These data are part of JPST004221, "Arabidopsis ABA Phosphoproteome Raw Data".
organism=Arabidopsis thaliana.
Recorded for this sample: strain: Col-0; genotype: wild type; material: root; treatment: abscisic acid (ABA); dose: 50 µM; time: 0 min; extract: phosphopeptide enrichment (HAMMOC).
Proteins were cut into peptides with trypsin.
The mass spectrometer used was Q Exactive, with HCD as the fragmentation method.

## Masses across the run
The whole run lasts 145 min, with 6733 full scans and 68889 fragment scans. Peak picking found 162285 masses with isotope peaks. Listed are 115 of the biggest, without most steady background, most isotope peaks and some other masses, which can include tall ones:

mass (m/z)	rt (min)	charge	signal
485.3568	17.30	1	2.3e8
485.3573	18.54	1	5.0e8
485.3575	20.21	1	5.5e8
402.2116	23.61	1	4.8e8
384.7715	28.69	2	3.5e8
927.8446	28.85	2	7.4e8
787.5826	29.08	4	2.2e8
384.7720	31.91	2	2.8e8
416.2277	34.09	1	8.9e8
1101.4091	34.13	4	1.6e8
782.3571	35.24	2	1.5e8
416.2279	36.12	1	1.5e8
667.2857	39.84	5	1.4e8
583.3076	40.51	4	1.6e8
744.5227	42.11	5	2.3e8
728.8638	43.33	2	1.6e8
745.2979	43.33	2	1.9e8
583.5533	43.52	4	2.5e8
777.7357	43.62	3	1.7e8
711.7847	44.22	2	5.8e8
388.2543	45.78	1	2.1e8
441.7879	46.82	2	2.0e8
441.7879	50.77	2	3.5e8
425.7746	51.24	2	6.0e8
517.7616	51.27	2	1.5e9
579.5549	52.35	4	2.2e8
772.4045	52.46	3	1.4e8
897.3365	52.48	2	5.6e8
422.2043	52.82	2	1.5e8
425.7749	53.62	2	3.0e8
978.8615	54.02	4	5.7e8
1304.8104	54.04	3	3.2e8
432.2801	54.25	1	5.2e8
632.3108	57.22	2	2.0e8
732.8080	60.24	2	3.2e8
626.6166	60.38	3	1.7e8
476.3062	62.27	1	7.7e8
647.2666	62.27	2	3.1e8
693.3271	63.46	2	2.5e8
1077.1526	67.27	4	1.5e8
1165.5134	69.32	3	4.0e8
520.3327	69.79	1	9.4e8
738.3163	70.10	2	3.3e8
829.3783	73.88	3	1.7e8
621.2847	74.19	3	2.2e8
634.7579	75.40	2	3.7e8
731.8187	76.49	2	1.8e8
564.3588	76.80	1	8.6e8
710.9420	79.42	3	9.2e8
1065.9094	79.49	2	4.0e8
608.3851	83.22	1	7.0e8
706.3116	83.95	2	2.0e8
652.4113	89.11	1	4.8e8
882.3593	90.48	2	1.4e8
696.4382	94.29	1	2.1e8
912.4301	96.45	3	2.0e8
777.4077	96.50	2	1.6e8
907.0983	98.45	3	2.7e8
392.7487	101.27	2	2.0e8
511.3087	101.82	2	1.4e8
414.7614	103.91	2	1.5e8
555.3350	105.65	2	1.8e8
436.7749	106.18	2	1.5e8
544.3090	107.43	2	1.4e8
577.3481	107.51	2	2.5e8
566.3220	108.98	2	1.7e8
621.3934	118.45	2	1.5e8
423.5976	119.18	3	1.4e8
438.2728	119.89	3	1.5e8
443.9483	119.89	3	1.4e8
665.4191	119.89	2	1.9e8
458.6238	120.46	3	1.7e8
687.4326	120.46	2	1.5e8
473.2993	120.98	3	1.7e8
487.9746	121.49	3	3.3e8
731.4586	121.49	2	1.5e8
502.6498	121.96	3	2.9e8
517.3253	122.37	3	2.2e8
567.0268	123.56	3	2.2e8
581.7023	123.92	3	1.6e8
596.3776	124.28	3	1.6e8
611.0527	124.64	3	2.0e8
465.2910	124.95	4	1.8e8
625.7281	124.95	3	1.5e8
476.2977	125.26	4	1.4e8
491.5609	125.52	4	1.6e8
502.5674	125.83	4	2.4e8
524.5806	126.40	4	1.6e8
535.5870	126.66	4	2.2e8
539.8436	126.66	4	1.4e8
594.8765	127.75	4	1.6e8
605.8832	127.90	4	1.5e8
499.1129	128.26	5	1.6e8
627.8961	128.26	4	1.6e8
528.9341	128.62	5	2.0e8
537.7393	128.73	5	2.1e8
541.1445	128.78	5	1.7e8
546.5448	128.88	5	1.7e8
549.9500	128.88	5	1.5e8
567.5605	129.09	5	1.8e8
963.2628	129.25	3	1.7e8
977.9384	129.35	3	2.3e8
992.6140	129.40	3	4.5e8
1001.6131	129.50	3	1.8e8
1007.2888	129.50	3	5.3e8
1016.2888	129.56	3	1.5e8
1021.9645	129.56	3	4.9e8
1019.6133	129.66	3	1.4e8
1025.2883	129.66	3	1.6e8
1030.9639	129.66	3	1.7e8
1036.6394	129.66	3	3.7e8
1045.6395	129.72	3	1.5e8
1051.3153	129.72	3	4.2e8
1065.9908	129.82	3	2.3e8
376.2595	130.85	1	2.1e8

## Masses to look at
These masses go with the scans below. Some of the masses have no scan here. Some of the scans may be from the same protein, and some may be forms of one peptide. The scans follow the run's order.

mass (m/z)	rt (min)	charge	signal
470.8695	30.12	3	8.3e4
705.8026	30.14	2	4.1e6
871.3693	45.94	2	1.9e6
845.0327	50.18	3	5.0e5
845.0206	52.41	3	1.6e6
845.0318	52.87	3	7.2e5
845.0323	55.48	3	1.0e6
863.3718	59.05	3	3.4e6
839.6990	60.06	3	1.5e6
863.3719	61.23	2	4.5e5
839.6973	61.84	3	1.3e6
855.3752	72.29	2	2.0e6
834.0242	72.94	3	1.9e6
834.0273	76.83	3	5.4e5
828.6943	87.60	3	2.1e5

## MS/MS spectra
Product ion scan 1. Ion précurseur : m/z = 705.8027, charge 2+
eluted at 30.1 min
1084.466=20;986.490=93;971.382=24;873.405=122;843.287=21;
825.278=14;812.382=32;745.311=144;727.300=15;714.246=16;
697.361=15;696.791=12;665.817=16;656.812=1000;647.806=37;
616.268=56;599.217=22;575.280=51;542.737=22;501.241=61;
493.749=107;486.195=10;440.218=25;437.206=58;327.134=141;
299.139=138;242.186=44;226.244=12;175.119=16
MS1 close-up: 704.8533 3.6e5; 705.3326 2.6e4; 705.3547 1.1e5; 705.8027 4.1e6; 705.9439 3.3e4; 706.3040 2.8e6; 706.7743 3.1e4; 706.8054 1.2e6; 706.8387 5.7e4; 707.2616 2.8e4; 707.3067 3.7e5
Potential peptides:
#1 YYLKEDGAES[Phospho]R - 99%
From: Monosaccharide-sensing protein 1 (MSSP1, Q96290)
Annotated peaks: y1 at 175.119, y5 at 599.217, y6 at 714.246, y7 at 843.287, y8 at 971.382, y8(2+) at 486.195, y9 at 1084.466, y9(2+) at 542.737, b2 at 327.134, b3 at 440.218, b5 at 697.361, b6 at 812.382, y5-H3PO4 at 501.241, y6-H3PO4 at 616.268, y7-H3PO4 at 745.311, y7-H2O at 825.278, y8-H3PO4 at 873.405, y8-H3PO4(2+) at 437.206, y9-H3PO4 at 986.490, y9-H3PO4(2+) at 493.749, y10-H3PO4(2+) at 575.280, a2 at 299.139, precursor-H3PO4(2+) at 656.812, precursor-H2O(2+) at 696.791, int LK at 242.186

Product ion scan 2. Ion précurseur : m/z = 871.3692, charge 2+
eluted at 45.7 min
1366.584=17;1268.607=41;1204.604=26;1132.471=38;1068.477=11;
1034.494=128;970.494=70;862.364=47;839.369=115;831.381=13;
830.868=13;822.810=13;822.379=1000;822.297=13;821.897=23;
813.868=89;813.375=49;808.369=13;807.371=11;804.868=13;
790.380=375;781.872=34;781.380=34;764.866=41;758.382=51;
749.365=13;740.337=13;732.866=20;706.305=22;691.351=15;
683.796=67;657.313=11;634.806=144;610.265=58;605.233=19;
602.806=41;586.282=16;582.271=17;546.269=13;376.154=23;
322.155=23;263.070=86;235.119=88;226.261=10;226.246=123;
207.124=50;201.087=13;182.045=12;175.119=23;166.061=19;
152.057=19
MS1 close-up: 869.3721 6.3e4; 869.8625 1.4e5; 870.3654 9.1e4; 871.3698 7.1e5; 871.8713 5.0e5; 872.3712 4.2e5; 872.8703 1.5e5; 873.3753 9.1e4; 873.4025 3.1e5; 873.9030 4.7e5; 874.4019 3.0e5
Potential peptides:
#1 DM[Oxidation]IPHPTSGSTLS[Phospho]M[Oxidation]R - 35%
#2 DM[Oxidation]IPHPTSGS[Phospho]TLSM[Oxidation]R - 30%
#3 DM[Oxidation]IPHPTS[Phospho]GSTLSM[Oxidation]R - 15%
#4 DM[Oxidation]IPHPTSGST[Phospho]LSM[Oxidation]R - 15%
From: Monosaccharide-sensing protein 1 (MSSP1, Q96290)
Annotated peaks, taking the likeliest candidate: y1 at 175.119, y2 at 322.155, y10 at 1132.471, y12 at 1366.584, y12(2+) at 683.796, y13(2+) at 740.337, b2 at 263.070, b3 at 376.154, b5 at 610.265, b7 at 808.369, y7-H3PO4 at 749.365, y10-H3PO4 at 1034.494, y10-CH4SO at 1068.477, y11-H3PO4(2+) at 586.282, y12-H3PO4 at 1268.607, y12-H3PO4(2+) at 634.806, y13-H3PO4(2+) at 691.351, y14-H3PO4(2+) at 764.866, b5-CH4SO at 546.269, a5 at 582.271, precursor-H3PO4(2+) at 822.379, precursor-CH4SO(2+) at 839.369, precursor-H2O(2+) at 862.364, int PH-CO at 207.124, int PH at 235.119

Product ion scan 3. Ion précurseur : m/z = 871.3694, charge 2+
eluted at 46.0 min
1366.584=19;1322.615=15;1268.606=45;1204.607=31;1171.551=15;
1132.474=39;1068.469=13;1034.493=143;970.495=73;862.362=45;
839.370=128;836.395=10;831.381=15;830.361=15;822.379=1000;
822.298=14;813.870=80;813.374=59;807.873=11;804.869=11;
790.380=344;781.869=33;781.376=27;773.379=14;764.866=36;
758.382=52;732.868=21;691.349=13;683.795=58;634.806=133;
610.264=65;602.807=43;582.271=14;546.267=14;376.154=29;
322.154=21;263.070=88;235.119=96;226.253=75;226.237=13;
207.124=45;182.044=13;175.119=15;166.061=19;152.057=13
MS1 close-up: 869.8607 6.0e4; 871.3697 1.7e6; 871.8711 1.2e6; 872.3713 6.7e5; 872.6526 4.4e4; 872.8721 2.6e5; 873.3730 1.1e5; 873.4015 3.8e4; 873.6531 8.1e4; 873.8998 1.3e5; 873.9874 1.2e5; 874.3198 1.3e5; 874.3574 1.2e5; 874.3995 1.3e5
Potential peptides:
#1 DM[Oxidation]IPHPTSGSTLS[Phospho]M[Oxidation]R - 30%
#2 DM[Oxidation]IPHPTS[Phospho]GSTLSM[Oxidation]R - 25%
#3 DM[Oxidation]IPHPTSGS[Phospho]TLSM[Oxidation]R - 25%
#4 DM[Oxidation]IPHPTSGST[Phospho]LSM[Oxidation]R - 10%
From: Monosaccharide-sensing protein 1 (MSSP1, Q96290)
Annotated peaks, taking the likeliest candidate: y1 at 175.119, y2 at 322.154, y10 at 1132.474, y12 at 1366.584, y12(2+) at 683.795, b2 at 263.070, b3 at 376.154, b5 at 610.264, y8-H3PO4 at 836.395, y10-H3PO4 at 1034.493, y10-CH4SO at 1068.469, y11-H3PO4 at 1171.551, y12-H3PO4 at 1268.606, y12-H3PO4(2+) at 634.806, y13-H3PO4(2+) at 691.349, y14-H3PO4(2+) at 764.866, b5-CH4SO at 546.267, b13-H3PO4 at 1322.615, a5 at 582.271, precursor-H3PO4(2+) at 822.379, precursor-CH4SO(2+) at 839.370, precursor-H2O(2+) at 862.362, int PH-CO at 207.124, int PH at 235.119

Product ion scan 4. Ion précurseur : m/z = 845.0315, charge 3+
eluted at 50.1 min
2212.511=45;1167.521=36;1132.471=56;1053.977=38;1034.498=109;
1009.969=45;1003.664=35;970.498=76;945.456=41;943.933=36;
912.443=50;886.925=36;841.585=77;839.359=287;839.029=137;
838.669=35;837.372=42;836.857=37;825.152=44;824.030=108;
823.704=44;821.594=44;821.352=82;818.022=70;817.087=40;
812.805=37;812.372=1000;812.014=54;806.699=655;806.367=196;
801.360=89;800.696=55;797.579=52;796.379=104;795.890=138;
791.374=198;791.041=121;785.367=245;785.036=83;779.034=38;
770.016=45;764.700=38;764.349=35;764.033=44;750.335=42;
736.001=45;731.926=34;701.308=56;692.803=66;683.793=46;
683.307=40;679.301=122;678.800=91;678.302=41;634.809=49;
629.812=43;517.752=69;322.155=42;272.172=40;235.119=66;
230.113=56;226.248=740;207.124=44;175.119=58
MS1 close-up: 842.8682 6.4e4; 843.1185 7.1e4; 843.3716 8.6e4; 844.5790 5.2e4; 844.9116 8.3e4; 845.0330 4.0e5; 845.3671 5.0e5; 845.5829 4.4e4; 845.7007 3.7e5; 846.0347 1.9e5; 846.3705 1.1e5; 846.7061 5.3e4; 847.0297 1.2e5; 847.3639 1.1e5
Potential peptides:
#1 QTTSMDKDM[Oxidation]IPHPTS[Phospho]GSTLSM[Oxidation]R - 55%
#2 QTTSM[Oxidation]DKDMIPHPTSGS[Phospho]TLSM[Oxidation]R - 10%
#3 QTTSM[Oxidation]DKDMIPHPTS[Phospho]GSTLSM[Oxidation]R - 10%
#4 QTTSM[Oxidation]DKDMIPHPTSGSTLS[Phospho]M[Oxidation]R - 10%
From: Monosaccharide-sensing protein 1 (MSSP1, Q96290)
Annotated peaks, taking the likeliest candidate: y1 at 175.119, y2 at 322.155, y10 at 1132.471, y12(2+) at 683.793, b2 at 230.113, b12(2+) at 701.308, y7-NH3 at 750.335, y10-H3PO4 at 1034.498, y10-H3PO4(2+) at 517.752, y12-H3PO4(2+) at 634.809, y17-H3PO4(2+) at 943.933, b12-NH3(2+) at 692.803, precursor-H3PO4(3+) at 812.372, precursor-CH4SO(3+) at 823.704, precursor-H2O(3+) at 839.029, precursor-NH3(3+) at 839.359

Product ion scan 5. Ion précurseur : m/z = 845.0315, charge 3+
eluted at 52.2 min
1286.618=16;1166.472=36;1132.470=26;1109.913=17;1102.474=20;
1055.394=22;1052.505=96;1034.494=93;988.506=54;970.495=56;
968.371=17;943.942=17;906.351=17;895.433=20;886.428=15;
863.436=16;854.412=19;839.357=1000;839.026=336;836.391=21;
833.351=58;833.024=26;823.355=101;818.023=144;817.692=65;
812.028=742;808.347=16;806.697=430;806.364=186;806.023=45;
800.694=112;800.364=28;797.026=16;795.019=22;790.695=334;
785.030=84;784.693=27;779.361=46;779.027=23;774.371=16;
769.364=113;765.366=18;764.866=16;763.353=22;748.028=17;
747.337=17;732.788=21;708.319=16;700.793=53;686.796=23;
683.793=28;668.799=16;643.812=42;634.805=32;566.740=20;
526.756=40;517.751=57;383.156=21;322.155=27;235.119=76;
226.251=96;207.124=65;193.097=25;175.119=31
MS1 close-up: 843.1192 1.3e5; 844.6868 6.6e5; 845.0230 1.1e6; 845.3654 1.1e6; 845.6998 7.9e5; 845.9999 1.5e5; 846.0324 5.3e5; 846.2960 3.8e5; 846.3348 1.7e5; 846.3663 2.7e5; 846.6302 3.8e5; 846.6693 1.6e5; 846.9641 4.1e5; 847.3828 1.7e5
Potential peptides:
#1 QTTSMDKDM[Oxidation]IPHPTSGS[Phospho]TLSM[Oxidation]R - 30%
#2 QTTSMDKDM[Oxidation]IPHPTS[Phospho]GSTLSM[Oxidation]R - 20%
#3 QTTSMDKDM[Oxidation]IPHPTSGSTLS[Phospho]M[Oxidation]R - 20%
#4 QTTSMDKDM[Oxidation]IPHPTSGST[Phospho]LSM[Oxidation]R - 10%
From: Monosaccharide-sensing protein 1 (MSSP1, Q96290), if the peptide is right
Annotated peaks, taking the likeliest candidate: y1 at 175.119, y2 at 322.155, y10 at 1132.470, y10(2+) at 566.740, y12(2+) at 683.793, b14(2+) at 800.364, y8-H3PO4 at 836.391, y10-H3PO4 at 1034.494, y10-H3PO4(2+) at 517.751, y12-H3PO4(2+) at 634.805, y14-H3PO4(2+) at 764.866, y16-H3PO4(2+) at 886.428, y17-H3PO4(2+) at 943.942, precursor-H2O(3+) at 839.026, precursor-NH3(3+) at 839.357, y14-H3PO4(2+) M+1 at 765.366

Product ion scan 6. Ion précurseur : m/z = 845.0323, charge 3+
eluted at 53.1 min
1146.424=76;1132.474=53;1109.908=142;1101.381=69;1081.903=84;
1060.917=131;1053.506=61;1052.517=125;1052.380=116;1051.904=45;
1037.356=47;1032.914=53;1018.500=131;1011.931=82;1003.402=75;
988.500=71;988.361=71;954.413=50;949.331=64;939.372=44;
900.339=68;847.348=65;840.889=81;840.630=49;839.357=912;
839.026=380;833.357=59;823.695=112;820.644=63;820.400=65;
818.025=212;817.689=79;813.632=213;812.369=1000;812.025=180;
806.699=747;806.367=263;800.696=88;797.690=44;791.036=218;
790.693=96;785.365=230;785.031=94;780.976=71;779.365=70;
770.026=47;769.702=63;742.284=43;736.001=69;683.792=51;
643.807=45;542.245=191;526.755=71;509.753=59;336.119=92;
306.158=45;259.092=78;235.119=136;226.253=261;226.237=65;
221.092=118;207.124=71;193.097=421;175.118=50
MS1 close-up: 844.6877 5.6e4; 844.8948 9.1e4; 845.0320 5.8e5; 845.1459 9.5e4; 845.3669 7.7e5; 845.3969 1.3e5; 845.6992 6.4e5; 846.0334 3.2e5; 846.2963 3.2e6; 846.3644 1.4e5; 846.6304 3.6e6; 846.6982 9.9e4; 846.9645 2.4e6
Potential peptides:
#1 QTTSM[Oxidation]DKDM[Oxidation]IPHPTSGS[Phospho]TLSMR - 55%
From: Monosaccharide-sensing protein 1 (MSSP1, Q96290), if the peptide is right
Annotated peaks: y1 at 175.118, y2 at 306.158, y8-H3PO4 at 820.400, y10-H3PO4 at 1018.500, y10-H3PO4(2+) at 509.753, precursor-H3PO4(3+) at 812.369, precursor-CH4SO(3+) at 823.695, precursor-H2O(3+) at 839.026, precursor-NH3(3+) at 839.357

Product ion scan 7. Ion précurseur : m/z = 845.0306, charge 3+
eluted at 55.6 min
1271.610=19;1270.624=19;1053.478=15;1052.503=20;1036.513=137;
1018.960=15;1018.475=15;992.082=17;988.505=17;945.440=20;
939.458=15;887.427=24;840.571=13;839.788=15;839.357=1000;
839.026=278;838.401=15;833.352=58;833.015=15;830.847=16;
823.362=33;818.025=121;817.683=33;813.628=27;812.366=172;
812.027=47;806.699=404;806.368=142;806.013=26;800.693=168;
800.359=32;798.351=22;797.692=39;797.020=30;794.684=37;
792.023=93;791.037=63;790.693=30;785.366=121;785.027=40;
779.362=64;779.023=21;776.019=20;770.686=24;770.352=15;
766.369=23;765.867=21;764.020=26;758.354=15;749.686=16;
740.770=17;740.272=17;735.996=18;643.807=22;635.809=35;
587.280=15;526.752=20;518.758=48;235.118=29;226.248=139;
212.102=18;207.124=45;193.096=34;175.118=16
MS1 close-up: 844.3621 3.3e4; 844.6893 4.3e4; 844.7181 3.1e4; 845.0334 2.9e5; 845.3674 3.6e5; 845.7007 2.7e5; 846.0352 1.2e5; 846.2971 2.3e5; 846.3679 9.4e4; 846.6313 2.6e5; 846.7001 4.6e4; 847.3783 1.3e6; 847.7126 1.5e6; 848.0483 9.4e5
Potential peptides:
#1 QTTS[Phospho]M[Oxidation]DKDM[Oxidation]IPHPTSGSTLSMR - 40%
#2 QT[Phospho]TSM[Oxidation]DKDM[Oxidation]IPHPTSGSTLSMR - 35%
#3 QTT[Phospho]SM[Oxidation]DKDM[Oxidation]IPHPTSGSTLSMR - 15%
From: Monosaccharide-sensing protein 1 (MSSP1, Q96290)
Annotated peaks, taking the likeliest candidate: y1 at 175.118, y8 at 838.401, y9 at 939.458, y10 at 1036.513, y10(2+) at 518.758, y11(2+) at 587.280, y12 at 1270.624, y12(2+) at 635.809, y14(2+) at 765.867, y16(2+) at 887.427, y18(2+) at 1018.475, b2-H2O at 212.102, b12-H2O(2+) at 740.272, b12-NH3(2+) at 740.770, precursor-H3PO4(3+) at 812.366, precursor-H2O(3+) at 839.026, precursor-NH3(3+) at 839.357, int PH-CO at 207.124, int PH at 235.118, y14(2+) M+1 at 766.369

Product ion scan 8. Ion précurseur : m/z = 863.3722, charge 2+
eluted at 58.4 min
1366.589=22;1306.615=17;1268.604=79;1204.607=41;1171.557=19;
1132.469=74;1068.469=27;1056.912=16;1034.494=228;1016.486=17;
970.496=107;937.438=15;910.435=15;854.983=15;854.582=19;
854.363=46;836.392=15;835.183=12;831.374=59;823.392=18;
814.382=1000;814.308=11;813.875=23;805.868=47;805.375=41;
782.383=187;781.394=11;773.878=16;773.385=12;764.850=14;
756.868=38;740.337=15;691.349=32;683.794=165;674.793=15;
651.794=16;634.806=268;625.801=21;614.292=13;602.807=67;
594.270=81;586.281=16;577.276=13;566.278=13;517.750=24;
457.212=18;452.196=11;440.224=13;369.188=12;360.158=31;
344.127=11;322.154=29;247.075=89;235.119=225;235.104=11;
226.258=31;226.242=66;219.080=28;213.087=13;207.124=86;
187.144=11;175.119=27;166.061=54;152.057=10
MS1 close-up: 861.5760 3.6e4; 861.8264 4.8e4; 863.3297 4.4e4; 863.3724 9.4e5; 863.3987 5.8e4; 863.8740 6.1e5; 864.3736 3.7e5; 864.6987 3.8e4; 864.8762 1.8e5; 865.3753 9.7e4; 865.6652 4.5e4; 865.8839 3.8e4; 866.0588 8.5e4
Potential peptides:
#1 DMIPHPTSGSTLS[Phospho]M[Oxidation]R - 30%
#2 DMIPHPTS[Phospho]GSTLSM[Oxidation]R - 25%
#3 DMIPHPTSGS[Phospho]TLSM[Oxidation]R - 25%
#4 DMIPHPTSGST[Phospho]LSM[Oxidation]R - 10%
From: Monosaccharide-sensing protein 1 (MSSP1, Q96290)
Annotated peaks, taking the likeliest candidate: y1 at 175.119, y2 at 322.154, y10 at 1132.469, y12 at 1366.589, y12(2+) at 683.794, y13(2+) at 740.337, b2 at 247.075, b3 at 360.158, b4 at 457.212, b5 at 594.270, y8-H3PO4 at 836.392, y9-H3PO4 at 937.438, y10-H3PO4 at 1034.494, y10-CH4SO at 1068.469, y10-H3PO4(2+) at 517.750, y11-H3PO4 at 1171.557, y11-H3PO4(2+) at 586.281, y12-H3PO4 at 1268.604, y12-H3PO4(2+) at 634.806, y12-CH4SO(2+) at 651.794, y12-H2O(2+) at 674.793, y13-H3PO4(2+) at 691.349, y14-H3PO4(2+) at 756.868, b13-H3PO4 at 1306.615, a2 at 219.080, a5 at 566.278, precursor-H3PO4(2+) at 814.382, precursor-CH4SO(2+) at 831.374, precursor-H2O(2+) at 854.363, int PH-CO at 207.124, int PH at 235.119, int PHPTSG at 577.276

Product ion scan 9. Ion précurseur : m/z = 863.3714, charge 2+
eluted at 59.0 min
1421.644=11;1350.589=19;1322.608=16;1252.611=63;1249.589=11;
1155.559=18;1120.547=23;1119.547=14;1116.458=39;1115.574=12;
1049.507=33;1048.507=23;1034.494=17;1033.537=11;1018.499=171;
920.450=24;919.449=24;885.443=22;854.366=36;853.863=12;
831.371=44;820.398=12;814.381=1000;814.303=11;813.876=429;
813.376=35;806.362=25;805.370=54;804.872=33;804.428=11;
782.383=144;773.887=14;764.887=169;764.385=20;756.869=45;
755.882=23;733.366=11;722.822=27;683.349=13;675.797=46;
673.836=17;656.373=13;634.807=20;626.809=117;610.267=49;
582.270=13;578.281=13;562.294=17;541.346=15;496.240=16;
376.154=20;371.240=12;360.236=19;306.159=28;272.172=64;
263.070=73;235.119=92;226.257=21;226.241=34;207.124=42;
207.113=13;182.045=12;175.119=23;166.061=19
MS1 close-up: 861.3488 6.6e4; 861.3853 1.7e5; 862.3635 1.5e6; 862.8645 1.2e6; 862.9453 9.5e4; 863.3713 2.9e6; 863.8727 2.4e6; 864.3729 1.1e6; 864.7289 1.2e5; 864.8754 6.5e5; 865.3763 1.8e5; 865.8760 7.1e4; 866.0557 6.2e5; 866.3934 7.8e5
Potential peptides:
#1 DM[Oxidation]IPHPTSGSTLS[Phospho]MR - 40%
#2 DM[Oxidation]IPHPTSGS[Phospho]TLSMR - 30%
#3 DM[Oxidation]IPHPTSGST[Phospho]LSMR - 15%
#4 DM[Oxidation]IPHPTS[Phospho]GSTLSMR - 10%
From: Monosaccharide-sensing protein 1 (MSSP1, Q96290)
Annotated peaks, taking the likeliest candidate: y1 at 175.119, y2 at 306.159, y12 at 1350.589, y12(2+) at 675.797, b2 at 263.070, b3 at 376.154, b5 at 610.267, y7-H3PO4 at 733.366, y8-H3PO4 at 820.398, y10-H3PO4 at 1018.499, y11-H3PO4 at 1155.559, y11-H3PO4(2+) at 578.281, y12-H3PO4 at 1252.611, y12-H3PO4(2+) at 626.809, y13-H3PO4(2+) at 683.349, y14-H3PO4(2+) at 756.869, b13-H3PO4 at 1322.608, a5 at 582.270, precursor-H3PO4(2+) at 814.381, precursor-CH4SO(2+) at 831.371, precursor-H2O(2+) at 854.366, int PH-CO at 207.124, int PH at 235.119

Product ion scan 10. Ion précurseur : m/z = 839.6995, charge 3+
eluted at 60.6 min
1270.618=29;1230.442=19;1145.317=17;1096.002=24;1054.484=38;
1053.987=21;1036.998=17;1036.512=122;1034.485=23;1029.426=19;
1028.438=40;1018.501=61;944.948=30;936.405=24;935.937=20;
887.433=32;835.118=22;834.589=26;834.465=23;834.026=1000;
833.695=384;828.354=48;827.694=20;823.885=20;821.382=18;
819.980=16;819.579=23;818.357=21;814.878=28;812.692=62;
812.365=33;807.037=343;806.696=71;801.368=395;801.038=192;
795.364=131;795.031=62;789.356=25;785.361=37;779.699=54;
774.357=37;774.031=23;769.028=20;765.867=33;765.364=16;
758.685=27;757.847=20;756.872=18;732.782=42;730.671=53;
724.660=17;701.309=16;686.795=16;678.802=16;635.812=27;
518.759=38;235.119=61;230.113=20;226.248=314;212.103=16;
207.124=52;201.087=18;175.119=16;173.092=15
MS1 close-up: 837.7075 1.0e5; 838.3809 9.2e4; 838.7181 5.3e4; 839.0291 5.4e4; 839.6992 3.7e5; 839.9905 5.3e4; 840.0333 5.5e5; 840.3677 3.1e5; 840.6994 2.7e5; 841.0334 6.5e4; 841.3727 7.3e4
Potential peptides:
#1 QTT[Phospho]SMDKDM[Oxidation]IPHPTSGSTLSMR - 65%
#2 QTTS[Phospho]MDKDM[Oxidation]IPHPTSGSTLSMR - 15%
#3 QT[Phospho]TSMDKDM[Oxidation]IPHPTSGSTLSMR - 5%
From: Monosaccharide-sensing protein 1 (MSSP1, Q96290)
Annotated peaks, taking the likeliest candidate: y1 at 175.119, y10 at 1036.512, y10(2+) at 518.759, y12 at 1270.618, y12(2+) at 635.812, y14(2+) at 765.867, y16(2+) at 887.433, y17(2+) at 944.948, y19(2+) at 1053.987, b2 at 230.113, y8-NH3 at 821.382, y10-H2O at 1018.501, y14-H2O(2+) at 756.872, y15-NH3(2+) at 814.878, y17-H2O(2+) at 935.937, b2-H2O at 212.103, b10-NH3 at 1230.442, b12-NH3(2+) at 732.782, precursor-H3PO4(3+) at 807.037, precursor-H2O(3+) at 833.695, precursor-NH3(3+) at 834.026, int PH-CO at 207.124, int PH at 235.119, y19(2+) M+1 at 1054.484

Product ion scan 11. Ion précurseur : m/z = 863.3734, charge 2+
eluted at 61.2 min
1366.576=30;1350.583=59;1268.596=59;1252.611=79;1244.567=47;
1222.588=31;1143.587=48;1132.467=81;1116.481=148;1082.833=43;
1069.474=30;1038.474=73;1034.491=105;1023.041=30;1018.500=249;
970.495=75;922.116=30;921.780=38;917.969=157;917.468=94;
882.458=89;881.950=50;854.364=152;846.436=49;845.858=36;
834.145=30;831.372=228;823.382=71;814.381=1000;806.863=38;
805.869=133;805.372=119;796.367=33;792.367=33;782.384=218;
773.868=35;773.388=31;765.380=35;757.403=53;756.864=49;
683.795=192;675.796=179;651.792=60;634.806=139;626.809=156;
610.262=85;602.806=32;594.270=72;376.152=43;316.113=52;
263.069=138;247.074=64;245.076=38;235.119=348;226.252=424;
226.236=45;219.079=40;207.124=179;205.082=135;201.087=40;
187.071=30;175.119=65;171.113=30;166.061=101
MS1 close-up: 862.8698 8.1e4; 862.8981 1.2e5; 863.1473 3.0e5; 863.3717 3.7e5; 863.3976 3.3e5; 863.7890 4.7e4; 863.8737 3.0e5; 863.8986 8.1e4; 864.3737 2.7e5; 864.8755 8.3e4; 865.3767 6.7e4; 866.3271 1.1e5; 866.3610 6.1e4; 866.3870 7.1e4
Potential peptides:
#1 DM[Oxidation]IPHPTS[Phospho]GSTLSMR - 25%
#2 DM[Oxidation]IPHPTSGSTLS[Phospho]MR - 25%
#3 DM[Oxidation]IPHPTSGS[Phospho]TLSMR - 20%
#4 DM[Oxidation]IPHPTSGST[Phospho]LSMR - 10%
From: Monosaccharide-sensing protein 1 (MSSP1, Q96290), if the peptide is right
Annotated peaks, taking the likeliest candidate: y1 at 175.119, y10 at 1116.481, y12 at 1350.583, y12(2+) at 675.796, b2 at 263.069, b3 at 376.152, b5 at 610.262, y10-H3PO4 at 1018.500, y12-H3PO4 at 1252.611, y12-H3PO4(2+) at 626.809, y14-H3PO4(2+) at 756.864, precursor-H3PO4(2+) at 814.381, precursor-CH4SO(2+) at 831.372, precursor-H2O(2+) at 854.364

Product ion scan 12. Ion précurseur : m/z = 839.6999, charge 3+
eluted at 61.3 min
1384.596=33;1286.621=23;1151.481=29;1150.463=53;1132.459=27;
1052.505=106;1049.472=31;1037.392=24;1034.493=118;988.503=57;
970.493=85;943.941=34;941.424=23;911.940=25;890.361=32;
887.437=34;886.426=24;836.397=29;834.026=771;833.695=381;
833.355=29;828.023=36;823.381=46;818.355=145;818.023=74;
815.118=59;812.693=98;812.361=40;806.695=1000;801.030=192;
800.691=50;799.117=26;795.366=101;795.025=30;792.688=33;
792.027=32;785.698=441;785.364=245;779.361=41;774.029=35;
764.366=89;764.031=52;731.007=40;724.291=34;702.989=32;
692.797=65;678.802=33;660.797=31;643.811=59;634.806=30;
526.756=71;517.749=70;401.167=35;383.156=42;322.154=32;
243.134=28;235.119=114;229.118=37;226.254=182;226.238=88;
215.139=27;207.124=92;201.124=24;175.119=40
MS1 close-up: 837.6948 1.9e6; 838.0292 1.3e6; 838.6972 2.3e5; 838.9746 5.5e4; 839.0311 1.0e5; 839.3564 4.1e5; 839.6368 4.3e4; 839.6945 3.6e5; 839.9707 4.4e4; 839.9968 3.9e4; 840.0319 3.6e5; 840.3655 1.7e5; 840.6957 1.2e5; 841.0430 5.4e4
Potential peptides:
#1 QTTS[Phospho]MDKDMIPHPTSGSTLSM[Oxidation]R - 35%
#2 QT[Phospho]TSMDKDMIPHPTSGSTLSM[Oxidation]R - 20%
#3 QTT[Phospho]SMDKDMIPHPTSGSTLSM[Oxidation]R - 15%
#4 QTTSMDKDMIPHPTSGS[Phospho]TLSM[Oxidation]R - 5%
From: Monosaccharide-sensing protein 1 (MSSP1, Q96290), if the peptide is right
Annotated peaks, taking the likeliest candidate: y1 at 175.119, y2 at 322.154, y10 at 1052.505, y10(2+) at 526.756, y12 at 1286.621, y12(2+) at 643.811, y15(2+) at 823.381, y16(2+) at 887.437, y8-H2O at 836.397, y10-CH4SO at 988.503, y10-H2O at 1034.493, y10-H2O(2+) at 517.749, y12-H2O(2+) at 634.806, b12-H2O(2+) at 724.291, precursor-H2O(3+) at 833.695, precursor-NH3(3+) at 834.026

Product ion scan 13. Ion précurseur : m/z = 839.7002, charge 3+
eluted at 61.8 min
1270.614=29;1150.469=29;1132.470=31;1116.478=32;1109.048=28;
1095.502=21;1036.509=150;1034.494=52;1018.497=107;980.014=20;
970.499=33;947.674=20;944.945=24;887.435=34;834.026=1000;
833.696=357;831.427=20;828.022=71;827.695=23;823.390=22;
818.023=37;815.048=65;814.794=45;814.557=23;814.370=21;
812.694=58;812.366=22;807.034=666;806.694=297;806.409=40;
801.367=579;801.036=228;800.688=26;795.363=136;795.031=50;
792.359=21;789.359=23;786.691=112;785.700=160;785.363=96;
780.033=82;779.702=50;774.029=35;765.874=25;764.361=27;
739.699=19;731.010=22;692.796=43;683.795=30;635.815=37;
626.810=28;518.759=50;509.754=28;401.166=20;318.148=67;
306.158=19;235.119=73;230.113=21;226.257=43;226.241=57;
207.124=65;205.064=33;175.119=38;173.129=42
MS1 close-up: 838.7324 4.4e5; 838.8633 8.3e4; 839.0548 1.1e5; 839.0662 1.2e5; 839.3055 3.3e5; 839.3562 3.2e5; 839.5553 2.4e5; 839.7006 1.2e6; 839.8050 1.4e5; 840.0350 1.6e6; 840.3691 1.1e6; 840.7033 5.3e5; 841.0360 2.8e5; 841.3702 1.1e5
Potential peptides:
#1 QTTS[Phospho]MDKDM[Oxidation]IPHPTSGSTLSMR - 45%
#2 QTT[Phospho]SMDKDM[Oxidation]IPHPTSGSTLSMR - 40%
From: Monosaccharide-sensing protein 1 (MSSP1, Q96290)
Annotated peaks, taking the likeliest candidate: y1 at 175.119, y2 at 306.158, y10 at 1036.509, y10(2+) at 518.759, y12 at 1270.614, y12(2+) at 635.815, y14(2+) at 765.874, y15(2+) at 823.390, y16(2+) at 887.435, y17(2+) at 944.945, b2 at 230.113, y10-H2O at 1018.497, y10-H2O(2+) at 509.754, y12-H2O(2+) at 626.810, y20-H3PO4(2+) at 1095.502, precursor-H3PO4(3+) at 807.034, precursor-H2O(3+) at 833.696, precursor-NH3(3+) at 834.026, int PH-CO at 207.124, int PH at 235.119

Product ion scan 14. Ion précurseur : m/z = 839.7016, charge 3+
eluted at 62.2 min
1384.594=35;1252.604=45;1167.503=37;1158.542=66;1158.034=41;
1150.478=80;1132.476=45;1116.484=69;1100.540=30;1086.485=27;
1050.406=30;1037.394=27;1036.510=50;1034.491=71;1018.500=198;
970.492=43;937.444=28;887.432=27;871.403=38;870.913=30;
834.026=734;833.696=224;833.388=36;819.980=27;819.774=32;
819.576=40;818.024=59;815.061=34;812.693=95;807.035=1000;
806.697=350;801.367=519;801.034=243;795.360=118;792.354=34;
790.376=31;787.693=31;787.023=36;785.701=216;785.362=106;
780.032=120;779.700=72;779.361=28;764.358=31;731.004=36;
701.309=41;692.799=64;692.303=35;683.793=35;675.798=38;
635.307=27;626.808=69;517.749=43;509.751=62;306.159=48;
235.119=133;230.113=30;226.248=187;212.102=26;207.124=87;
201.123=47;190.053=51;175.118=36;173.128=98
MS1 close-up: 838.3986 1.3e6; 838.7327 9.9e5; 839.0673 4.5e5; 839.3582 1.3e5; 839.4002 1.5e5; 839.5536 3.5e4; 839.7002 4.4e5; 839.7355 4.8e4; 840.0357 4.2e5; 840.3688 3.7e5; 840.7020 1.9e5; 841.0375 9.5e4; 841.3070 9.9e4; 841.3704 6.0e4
Potential peptides:
#1 QTTSMDKDM[Oxidation]IPHPTSGS[Phospho]TLSMR - 25%
#2 QTTSMDKDM[Oxidation]IPHPTS[Phospho]GSTLSMR - 20%
#3 QTTSMDKDM[Oxidation]IPHPTSGSTLS[Phospho]MR - 20%
#4 QTTSMDKDM[Oxidation]IPHPTSGST[Phospho]LSMR - 10%
From: Monosaccharide-sensing protein 1 (MSSP1, Q96290), if the peptide is right
Annotated peaks, taking the likeliest candidate: y1 at 175.118, y2 at 306.159, y10 at 1116.484, y12(2+) at 675.798, b2 at 230.113, b7 at 792.354, b10 at 1167.503, b12(2+) at 701.309, y10-H3PO4 at 1018.500, y10-H3PO4(2+) at 509.751, y12-H3PO4 at 1252.604, y12-H3PO4(2+) at 626.808, b2-H2O at 212.102, b9-NH3 at 1037.394, b10-NH3 at 1150.478, b12-NH3 at 1384.594, b12-H2O(2+) at 692.303, b12-NH3(2+) at 692.799, a7 at 764.358, precursor-H3PO4(3+) at 807.035, precursor-H2O(3+) at 833.696, precursor-NH3(3+) at 834.026, int LS-CO at 173.128, int LS at 201.123, int PH-CO at 207.124, int PH at 235.119

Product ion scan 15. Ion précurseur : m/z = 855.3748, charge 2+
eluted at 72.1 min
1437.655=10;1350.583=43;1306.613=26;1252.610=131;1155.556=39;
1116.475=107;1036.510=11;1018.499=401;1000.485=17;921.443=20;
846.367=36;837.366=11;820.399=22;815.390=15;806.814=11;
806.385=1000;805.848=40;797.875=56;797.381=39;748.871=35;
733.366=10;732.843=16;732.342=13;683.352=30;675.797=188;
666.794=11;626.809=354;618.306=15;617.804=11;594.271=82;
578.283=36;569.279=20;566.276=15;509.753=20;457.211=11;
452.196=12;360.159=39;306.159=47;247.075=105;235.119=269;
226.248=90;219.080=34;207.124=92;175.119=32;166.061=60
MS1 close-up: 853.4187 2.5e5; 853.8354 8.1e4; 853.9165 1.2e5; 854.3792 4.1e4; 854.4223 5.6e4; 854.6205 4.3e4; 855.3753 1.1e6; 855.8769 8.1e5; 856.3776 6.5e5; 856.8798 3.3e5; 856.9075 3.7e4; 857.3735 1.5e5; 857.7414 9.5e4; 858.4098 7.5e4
Potential peptides:
#1 DMIPHPTSGSTLS[Phospho]MR - 45%
#2 DMIPHPTSGS[Phospho]TLSMR - 25%
#3 DMIPHPTSGST[Phospho]LSMR - 15%
#4 DMIPHPTS[Phospho]GSTLSMR - 10%
From: Monosaccharide-sensing protein 1 (MSSP1, Q96290)
Annotated peaks, taking the likeliest candidate: y1 at 175.119, y2 at 306.159, y10 at 1116.475, y12 at 1350.583, y12(2+) at 675.797, y13(2+) at 732.342, b2 at 247.075, b3 at 360.159, b4 at 457.211, b5 at 594.271, y7-H3PO4 at 733.366, y8-H3PO4 at 820.399, y9-H3PO4 at 921.443, y10-H3PO4 at 1018.499, y10-H3PO4(2+) at 509.753, y11-H3PO4 at 1155.556, y11-H3PO4(2+) at 578.283, y12-H3PO4 at 1252.610, y12-H3PO4(2+) at 626.809, y12-H2O(2+) at 666.794, y13-H3PO4(2+) at 683.352, y14-H3PO4(2+) at 748.871, b13-H3PO4 at 1306.613, b14-H3PO4 at 1437.655, a2 at 219.080, a5 at 566.276, precursor-H3PO4(2+) at 806.385, precursor-H2O(2+) at 846.367, int PH-CO at 207.124, int PH at 235.119, y13(2+) M+1 at 732.843

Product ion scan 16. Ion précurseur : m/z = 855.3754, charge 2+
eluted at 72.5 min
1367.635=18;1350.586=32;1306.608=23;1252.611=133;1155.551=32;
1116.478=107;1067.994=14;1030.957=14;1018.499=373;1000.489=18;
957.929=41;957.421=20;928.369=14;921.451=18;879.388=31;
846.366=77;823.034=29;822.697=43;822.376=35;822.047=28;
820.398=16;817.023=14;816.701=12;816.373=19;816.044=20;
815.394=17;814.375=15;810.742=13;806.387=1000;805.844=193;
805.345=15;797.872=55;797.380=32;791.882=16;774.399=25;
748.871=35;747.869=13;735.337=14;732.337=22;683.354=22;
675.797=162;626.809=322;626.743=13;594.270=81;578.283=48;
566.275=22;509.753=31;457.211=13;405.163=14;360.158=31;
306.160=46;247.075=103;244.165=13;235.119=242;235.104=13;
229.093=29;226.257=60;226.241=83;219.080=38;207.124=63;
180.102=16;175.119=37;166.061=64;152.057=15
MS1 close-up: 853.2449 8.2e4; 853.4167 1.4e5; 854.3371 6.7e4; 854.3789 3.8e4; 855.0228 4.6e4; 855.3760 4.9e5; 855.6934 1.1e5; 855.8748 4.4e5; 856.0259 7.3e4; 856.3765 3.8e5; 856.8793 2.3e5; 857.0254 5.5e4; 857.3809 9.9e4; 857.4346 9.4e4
Potential peptides:
#1 DMIPHPTSGSTLS[Phospho]MR - 40%
#2 DMIPHPTSGS[Phospho]TLSMR - 30%
#3 DMIPHPTSGST[Phospho]LSMR - 15%
#4 DMIPHPTS[Phospho]GSTLSMR - 10%
From: Monosaccharide-sensing protein 1 (MSSP1, Q96290)
Annotated peaks, taking the likeliest candidate: y1 at 175.119, y2 at 306.160, y10 at 1116.478, y12 at 1350.586, y12(2+) at 675.797, y13(2+) at 732.337, b2 at 247.075, b3 at 360.158, b4 at 457.211, b5 at 594.270, y8-H3PO4 at 820.398, y9-H3PO4 at 921.451, y10-H3PO4 at 1018.499, y10-H3PO4(2+) at 509.753, y11-H3PO4 at 1155.551, y11-H3PO4(2+) at 578.283, y12-H3PO4 at 1252.611, y12-H3PO4(2+) at 626.809, y13-H3PO4(2+) at 683.354, y14-H3PO4(2+) at 748.871, b13-H3PO4 at 1306.608, a2 at 219.080, a5 at 566.275, precursor-H3PO4(2+) at 806.387, precursor-H2O(2+) at 846.366, int PH-CO at 207.124, int PH at 235.119

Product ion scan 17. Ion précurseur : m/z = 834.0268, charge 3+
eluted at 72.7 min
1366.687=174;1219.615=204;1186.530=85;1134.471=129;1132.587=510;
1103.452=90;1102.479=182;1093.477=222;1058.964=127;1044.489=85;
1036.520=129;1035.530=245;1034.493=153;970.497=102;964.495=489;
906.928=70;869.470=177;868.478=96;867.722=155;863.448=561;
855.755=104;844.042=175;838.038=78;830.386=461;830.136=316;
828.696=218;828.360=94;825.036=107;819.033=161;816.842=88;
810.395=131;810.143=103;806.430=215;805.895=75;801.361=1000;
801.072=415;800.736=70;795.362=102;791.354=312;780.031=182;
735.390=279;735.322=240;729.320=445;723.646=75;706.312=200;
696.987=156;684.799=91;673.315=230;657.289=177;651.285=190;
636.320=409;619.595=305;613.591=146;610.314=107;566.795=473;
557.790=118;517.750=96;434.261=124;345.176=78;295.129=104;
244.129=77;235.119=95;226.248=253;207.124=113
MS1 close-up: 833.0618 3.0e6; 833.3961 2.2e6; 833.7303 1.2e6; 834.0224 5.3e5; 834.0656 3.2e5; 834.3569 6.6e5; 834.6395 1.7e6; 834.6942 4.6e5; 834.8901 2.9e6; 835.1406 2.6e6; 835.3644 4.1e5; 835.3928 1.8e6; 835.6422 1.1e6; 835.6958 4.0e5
Potential peptides:
#1 [Gln->pyro-Glu]-QTTSMDKDMIPHPTSGS[Phospho]TLSM[Oxidation]R - 20%
#2 [Gln->pyro-Glu]-QTTSMDKDMIPHPTS[Phospho]GSTLSM[Oxidation]R - 15%
#3 [Gln->pyro-Glu]-QTTSMDKDMIPHPTSGSTLS[Phospho]M[Oxidation]R - 10%
#4 [Gln->pyro-Glu]-QTTSMDKDMIPHPTSGST[Phospho]LSM[Oxidation]R - 10%
From: Monosaccharide-sensing protein 1 (MSSP1, Q96290), if the peptide is right
Annotated peaks, taking the likeliest candidate: b10 at 1134.471, b12(2+) at 684.799, y10-H3PO4 at 1034.493, y10-H3PO4(2+) at 517.750, precursor-H3PO4(3+) at 801.361, precursor-NH3(3+) at 828.360, precursor-NH3(3+) M+1 at 828.696

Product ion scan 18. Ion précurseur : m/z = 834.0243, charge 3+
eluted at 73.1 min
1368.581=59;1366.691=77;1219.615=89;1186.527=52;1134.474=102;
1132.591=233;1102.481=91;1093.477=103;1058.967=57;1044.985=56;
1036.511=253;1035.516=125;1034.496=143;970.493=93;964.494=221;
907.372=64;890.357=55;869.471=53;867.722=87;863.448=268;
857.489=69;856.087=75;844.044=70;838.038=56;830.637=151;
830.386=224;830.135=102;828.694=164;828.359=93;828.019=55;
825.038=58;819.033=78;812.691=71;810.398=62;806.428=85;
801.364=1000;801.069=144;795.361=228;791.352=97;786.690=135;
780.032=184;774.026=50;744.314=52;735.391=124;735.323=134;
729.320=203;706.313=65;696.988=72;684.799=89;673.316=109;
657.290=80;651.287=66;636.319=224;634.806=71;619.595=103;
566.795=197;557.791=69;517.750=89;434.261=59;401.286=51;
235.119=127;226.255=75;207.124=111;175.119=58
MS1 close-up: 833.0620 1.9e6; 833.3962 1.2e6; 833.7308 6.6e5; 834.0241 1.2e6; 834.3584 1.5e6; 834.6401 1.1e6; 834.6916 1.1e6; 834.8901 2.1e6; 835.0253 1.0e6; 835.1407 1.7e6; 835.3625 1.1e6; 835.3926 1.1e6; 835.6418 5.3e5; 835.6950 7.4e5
Potential peptides:
#1 [Gln->pyro-Glu]-QTTSMDKDMIPHPTS[Phospho]GSTLSM[Oxidation]R - 20%
#2 [Gln->pyro-Glu]-QTTSMDKDMIPHPTSGS[Phospho]TLSM[Oxidation]R - 15%
#3 [Gln->pyro-Glu]-QTTSMDKDMIPHPTSGSTLS[Phospho]M[Oxidation]R - 10%
#4 [Gln->pyro-Glu]-QTTSMDKDMIPHPTSGST[Phospho]LSM[Oxidation]R - 5%
From: Monosaccharide-sensing protein 1 (MSSP1, Q96290), if the peptide is right
Annotated peaks, taking the likeliest candidate: y1 at 175.119, b8 at 890.357, b10 at 1134.474, b12 at 1368.581, b12(2+) at 684.799, y10-H3PO4 at 1034.496, y10-H3PO4(2+) at 517.750, y12-H3PO4(2+) at 634.806, y19-H3PO4(2+) at 1044.985, precursor-H3PO4(3+) at 801.364, precursor-CH4SO(3+) at 812.691, precursor-H2O(3+) at 828.019, precursor-NH3(3+) at 828.359, precursor-NH3(3+) M+1 at 828.694

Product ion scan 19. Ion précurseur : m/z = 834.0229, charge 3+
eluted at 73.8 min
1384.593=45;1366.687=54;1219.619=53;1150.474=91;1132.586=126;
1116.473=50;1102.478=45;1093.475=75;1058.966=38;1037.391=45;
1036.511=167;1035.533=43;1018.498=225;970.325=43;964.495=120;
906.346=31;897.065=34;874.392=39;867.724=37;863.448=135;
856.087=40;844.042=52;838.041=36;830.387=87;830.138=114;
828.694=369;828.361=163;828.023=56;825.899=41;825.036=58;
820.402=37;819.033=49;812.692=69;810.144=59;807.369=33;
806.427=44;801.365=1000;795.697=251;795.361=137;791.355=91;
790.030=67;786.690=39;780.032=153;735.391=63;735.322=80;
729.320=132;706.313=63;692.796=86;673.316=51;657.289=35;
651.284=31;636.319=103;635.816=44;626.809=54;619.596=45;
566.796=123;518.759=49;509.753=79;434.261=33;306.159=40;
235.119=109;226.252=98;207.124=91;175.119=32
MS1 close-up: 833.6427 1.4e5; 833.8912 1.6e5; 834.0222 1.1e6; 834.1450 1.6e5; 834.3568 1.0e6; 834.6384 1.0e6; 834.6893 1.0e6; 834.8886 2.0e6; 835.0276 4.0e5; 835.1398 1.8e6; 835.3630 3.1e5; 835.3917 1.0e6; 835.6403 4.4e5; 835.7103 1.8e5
Potential peptides:
#1 [Gln->pyro-Glu]-QTTSMDKDM[Oxidation]IPHPTS[Phospho]GSTLSMR - 30%
#2 [Gln->pyro-Glu]-QTTSMDKDM[Oxidation]IPHPTSGS[Phospho]TLSMR - 30%
#3 [Gln->pyro-Glu]-QTTSMDKDM[Oxidation]IPHPTSGSTLS[Phospho]MR - 15%
#4 [Gln->pyro-Glu]-QTTSMDKDM[Oxidation]IPHPTSGST[Phospho]LSMR - 10%
From: Monosaccharide-sensing protein 1 (MSSP1, Q96290)
Annotated peaks, taking the likeliest candidate: y1 at 175.119, y2 at 306.159, y10 at 1116.473, b9 at 1037.391, b10 at 1150.474, b12 at 1384.593, b12(2+) at 692.796, y8-H3PO4 at 820.402, y10-H3PO4 at 1018.498, y10-H3PO4(2+) at 509.753, y12-H3PO4(2+) at 626.809, precursor-H3PO4(3+) at 801.365, precursor-CH4SO(3+) at 812.692, precursor-H2O(3+) at 828.023, precursor-H2O(3+) M+1 at 828.361, precursor-H2O(3+) M+2 at 828.694

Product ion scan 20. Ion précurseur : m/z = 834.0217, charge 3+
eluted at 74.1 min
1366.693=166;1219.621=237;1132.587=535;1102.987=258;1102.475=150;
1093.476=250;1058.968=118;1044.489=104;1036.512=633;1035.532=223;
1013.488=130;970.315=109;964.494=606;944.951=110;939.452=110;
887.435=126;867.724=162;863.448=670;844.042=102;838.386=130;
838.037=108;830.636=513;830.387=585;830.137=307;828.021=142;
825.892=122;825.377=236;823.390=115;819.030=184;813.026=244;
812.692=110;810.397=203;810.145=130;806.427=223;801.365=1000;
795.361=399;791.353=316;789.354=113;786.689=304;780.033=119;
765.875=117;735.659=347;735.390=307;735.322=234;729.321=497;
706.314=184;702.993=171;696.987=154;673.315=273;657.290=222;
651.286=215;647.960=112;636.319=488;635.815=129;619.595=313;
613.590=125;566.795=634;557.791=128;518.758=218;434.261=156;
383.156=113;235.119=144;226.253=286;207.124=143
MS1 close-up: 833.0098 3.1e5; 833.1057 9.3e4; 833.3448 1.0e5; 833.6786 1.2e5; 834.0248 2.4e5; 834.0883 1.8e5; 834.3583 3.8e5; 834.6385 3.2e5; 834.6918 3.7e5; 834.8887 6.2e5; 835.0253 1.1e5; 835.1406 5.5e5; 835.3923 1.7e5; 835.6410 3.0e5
Potential peptides:
#1 [Gln->pyro-Glu]-QTTS[Phospho]MDKDM[Oxidation]IPHPTSGSTLSMR - 50%
#2 [Gln->pyro-Glu]-QT[Phospho]TSMDKDM[Oxidation]IPHPTSGSTLSMR - 20%
#3 [Gln->pyro-Glu]-QTT[Phospho]SMDKDM[Oxidation]IPHPTSGSTLSMR - 20%
From: Monosaccharide-sensing protein 1 (MSSP1, Q96290)
Annotated peaks, taking the likeliest candidate: y9 at 939.452, y10 at 1036.512, y10(2+) at 518.758, y12(2+) at 635.815, y14(2+) at 765.875, y15(2+) at 823.390, y16(2+) at 887.435, y17(2+) at 944.951, b8 at 970.315, y13-NH3 at 1366.693, b4-H3PO4 at 383.156, precursor-H3PO4(3+) at 801.365, precursor-CH4SO(3+) at 812.692, precursor-H2O(3+) at 828.021, precursor-CH4SO(3+) M+1 at 813.026

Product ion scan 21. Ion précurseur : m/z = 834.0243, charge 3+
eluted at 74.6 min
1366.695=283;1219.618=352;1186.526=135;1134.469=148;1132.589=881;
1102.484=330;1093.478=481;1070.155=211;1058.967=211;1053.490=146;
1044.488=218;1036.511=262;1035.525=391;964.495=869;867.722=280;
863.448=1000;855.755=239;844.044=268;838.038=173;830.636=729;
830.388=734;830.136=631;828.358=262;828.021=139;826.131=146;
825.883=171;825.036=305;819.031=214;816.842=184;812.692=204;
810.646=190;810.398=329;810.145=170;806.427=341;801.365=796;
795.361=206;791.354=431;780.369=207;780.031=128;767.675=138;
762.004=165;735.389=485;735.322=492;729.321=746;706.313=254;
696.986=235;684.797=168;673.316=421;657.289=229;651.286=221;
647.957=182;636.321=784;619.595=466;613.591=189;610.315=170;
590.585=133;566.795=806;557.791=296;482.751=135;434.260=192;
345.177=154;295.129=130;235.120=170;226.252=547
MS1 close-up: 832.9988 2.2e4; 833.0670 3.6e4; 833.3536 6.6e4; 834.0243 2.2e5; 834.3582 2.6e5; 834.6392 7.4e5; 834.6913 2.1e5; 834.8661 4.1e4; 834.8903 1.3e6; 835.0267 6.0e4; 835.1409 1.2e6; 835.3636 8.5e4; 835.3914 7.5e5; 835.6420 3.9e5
Potential peptides:
#1 [Gln->pyro-Glu]-QTTSMDKDMIPHPTSGS[Phospho]TLSM[Oxidation]R - 20%
#2 [Gln->pyro-Glu]-QTTSMDKDMIPHPTS[Phospho]GSTLSM[Oxidation]R - 15%
#3 [Gln->pyro-Glu]-QTTSMDKDMIPHPTSGSTLS[Phospho]M[Oxidation]R - 10%
#4 [Gln->pyro-Glu]-QTTSMDKDMIPHPTSGST[Phospho]LSM[Oxidation]R - 10%
From: Monosaccharide-sensing protein 1 (MSSP1, Q96290), if the peptide is right
Annotated peaks, taking the likeliest candidate: b10 at 1134.469, b12(2+) at 684.797, precursor-H3PO4(3+) at 801.365, precursor-CH4SO(3+) at 812.692, precursor-H2O(3+) at 828.021, precursor-NH3(3+) at 828.358

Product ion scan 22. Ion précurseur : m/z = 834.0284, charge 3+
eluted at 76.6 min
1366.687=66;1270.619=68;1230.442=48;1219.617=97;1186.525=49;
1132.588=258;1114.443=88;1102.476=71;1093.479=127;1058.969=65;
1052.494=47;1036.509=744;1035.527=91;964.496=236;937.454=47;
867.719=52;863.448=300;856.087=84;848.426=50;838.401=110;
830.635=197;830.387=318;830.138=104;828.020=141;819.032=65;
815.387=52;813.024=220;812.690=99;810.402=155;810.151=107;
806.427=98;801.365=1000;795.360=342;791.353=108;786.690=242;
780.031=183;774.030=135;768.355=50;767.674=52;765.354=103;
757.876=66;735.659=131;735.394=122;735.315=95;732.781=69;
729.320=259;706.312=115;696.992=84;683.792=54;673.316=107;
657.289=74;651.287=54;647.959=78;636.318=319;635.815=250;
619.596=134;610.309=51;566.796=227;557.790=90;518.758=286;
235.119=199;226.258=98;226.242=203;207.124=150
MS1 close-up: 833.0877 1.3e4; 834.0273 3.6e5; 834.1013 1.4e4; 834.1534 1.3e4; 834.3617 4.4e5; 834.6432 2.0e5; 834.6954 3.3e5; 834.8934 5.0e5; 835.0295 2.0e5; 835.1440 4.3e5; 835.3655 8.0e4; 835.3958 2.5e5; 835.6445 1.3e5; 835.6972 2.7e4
Potential peptides:
#1 [Gln->pyro-Glu]-QTTS[Phospho]M[Oxidation]DKDMIPHPTSGSTLSMR - 35%
#2 [Gln->pyro-Glu]-QT[Phospho]TSM[Oxidation]DKDMIPHPTSGSTLSMR - 15%
#3 [Gln->pyro-Glu]-QTT[Phospho]SM[Oxidation]DKDMIPHPTSGSTLSMR - 10%
From: Monosaccharide-sensing protein 1 (MSSP1, Q96290), if the peptide is right
Annotated peaks, taking the likeliest candidate: y8 at 838.401, y10 at 1036.509, y10(2+) at 518.758, y12 at 1270.619, y12(2+) at 635.815, y14(2+) at 757.876, y15(2+) at 815.387, b10 at 1230.442, b12(2+) at 732.781, y13-NH3 at 1366.687, b12-H3PO4(2+) at 683.792, precursor-H3PO4(3+) at 801.365, precursor-CH4SO(3+) at 812.690, precursor-H2O(3+) at 828.020, y12(2+) M+1 at 636.318, precursor-CH4SO(3+) M+1 at 813.024

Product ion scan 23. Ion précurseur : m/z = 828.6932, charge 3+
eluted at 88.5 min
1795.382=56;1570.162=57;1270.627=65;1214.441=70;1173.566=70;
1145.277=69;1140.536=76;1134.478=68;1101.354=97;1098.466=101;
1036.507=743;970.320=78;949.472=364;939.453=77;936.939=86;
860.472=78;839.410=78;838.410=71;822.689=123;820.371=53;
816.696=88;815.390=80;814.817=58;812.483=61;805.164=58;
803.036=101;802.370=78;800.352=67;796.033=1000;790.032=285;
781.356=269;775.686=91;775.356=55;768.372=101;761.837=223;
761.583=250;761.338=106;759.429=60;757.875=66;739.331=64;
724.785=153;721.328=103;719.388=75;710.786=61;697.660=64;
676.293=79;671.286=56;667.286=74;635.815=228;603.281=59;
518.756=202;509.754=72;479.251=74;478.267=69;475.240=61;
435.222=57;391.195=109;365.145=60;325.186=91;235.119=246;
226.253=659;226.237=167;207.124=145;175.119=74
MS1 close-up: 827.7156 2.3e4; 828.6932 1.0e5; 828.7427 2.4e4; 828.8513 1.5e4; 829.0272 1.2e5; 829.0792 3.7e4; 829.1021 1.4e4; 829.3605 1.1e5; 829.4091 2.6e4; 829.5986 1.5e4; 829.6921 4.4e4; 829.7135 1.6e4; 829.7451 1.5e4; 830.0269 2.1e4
Potential peptides:
#1 [Gln->pyro-Glu]-QTTS[Phospho]MDKDMIPHPTSGSTLSMR - 45%
#2 [Gln->pyro-Glu]-QT[Phospho]TSMDKDMIPHPTSGSTLSMR - 25%
#3 [Gln->pyro-Glu]-QTT[Phospho]SMDKDMIPHPTSGSTLSMR - 20%
From: Monosaccharide-sensing protein 1 (MSSP1, Q96290)
Annotated peaks, taking the likeliest candidate: y1 at 175.119, y8 at 838.410, y9 at 939.453, y10 at 1036.507, y10(2+) at 518.756, y11 at 1173.566, y12 at 1270.627, y12(2+) at 635.815, y14(2+) at 757.875, y15(2+) at 815.390, y17(2+) at 936.939, b8 at 970.320, b9 at 1101.354, b10 at 1214.441, b12(2+) at 724.785, y10-H2O(2+) at 509.754, b14-H2O(2+) at 814.817, precursor-H3PO4(3+) at 796.033, precursor-H2O(3+) at 822.689

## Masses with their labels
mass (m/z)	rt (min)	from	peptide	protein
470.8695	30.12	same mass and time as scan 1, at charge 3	YYLKEDGAES[Phospho]R	MSSP1
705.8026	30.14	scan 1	YYLKEDGAES[Phospho]R	MSSP1
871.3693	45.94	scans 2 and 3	DM[Oxidation]IPHPTSGSTLS[Phospho]M[Oxidation]R (site uncertain)	MSSP1
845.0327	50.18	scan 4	QTTSMDKDM[Oxidation]IPHPTS[Phospho]GSTLSM[Oxidation]R (site uncertain)	MSSP1
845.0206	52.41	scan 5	QTTSMDKDM[Oxidation]IPHPTSGS[Phospho]TLSM[Oxidation]R (only a guess)	MSSP1, if the peptide is right
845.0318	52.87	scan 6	QTTSM[Oxidation]DKDM[Oxidation]IPHPTSGS[Phospho]TLSMR (uncertain)	MSSP1, if the peptide is right
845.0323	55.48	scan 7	QTTS[Phospho]M[Oxidation]DKDM[Oxidation]IPHPTSGSTLSMR (site uncertain)	MSSP1
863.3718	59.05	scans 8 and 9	DM[Oxidation]IPHPTSGSTLS[Phospho]MR (site uncertain)	MSSP1
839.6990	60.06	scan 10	QTT[Phospho]SMDKDM[Oxidation]IPHPTSGSTLSMR (site uncertain)	MSSP1
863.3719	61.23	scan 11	DM[Oxidation]IPHPTS[Phospho]GSTLSMR (only a guess)	MSSP1, if the peptide is right
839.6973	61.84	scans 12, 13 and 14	QTTS[Phospho]MDKDM[Oxidation]IPHPTSGSTLSMR (site uncertain)	MSSP1
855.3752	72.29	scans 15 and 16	DMIPHPTSGSTLS[Phospho]MR (site uncertain)	MSSP1
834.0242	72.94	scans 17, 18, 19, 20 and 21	[Gln->pyro-Glu]-QTTS[Phospho]MDKDM[Oxidation]IPHPTSGSTLSMR (site uncertain)	MSSP1
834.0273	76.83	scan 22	[Gln->pyro-Glu]-QTTS[Phospho]M[Oxidation]DKDMIPHPTSGSTLSMR (only a guess)	MSSP1, if the peptide is right
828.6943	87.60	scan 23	[Gln->pyro-Glu]-QTTS[Phospho]MDKDMIPHPTSGSTLSMR (site uncertain)	MSSP1

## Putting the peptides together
- Scans 1, 2, 3, 4, 7, 8, 9, 10, 13, 15, 16, 19, 20 and 23: 3 peptides of Monosaccharide-sensing protein 1 (MSSP1, Q96290). These scans cover residues 382-403 and 437-447 of its 734 residues. Scans 5, 6, 11, 12, 14, 17, 18, 21 and 22 may belong here too.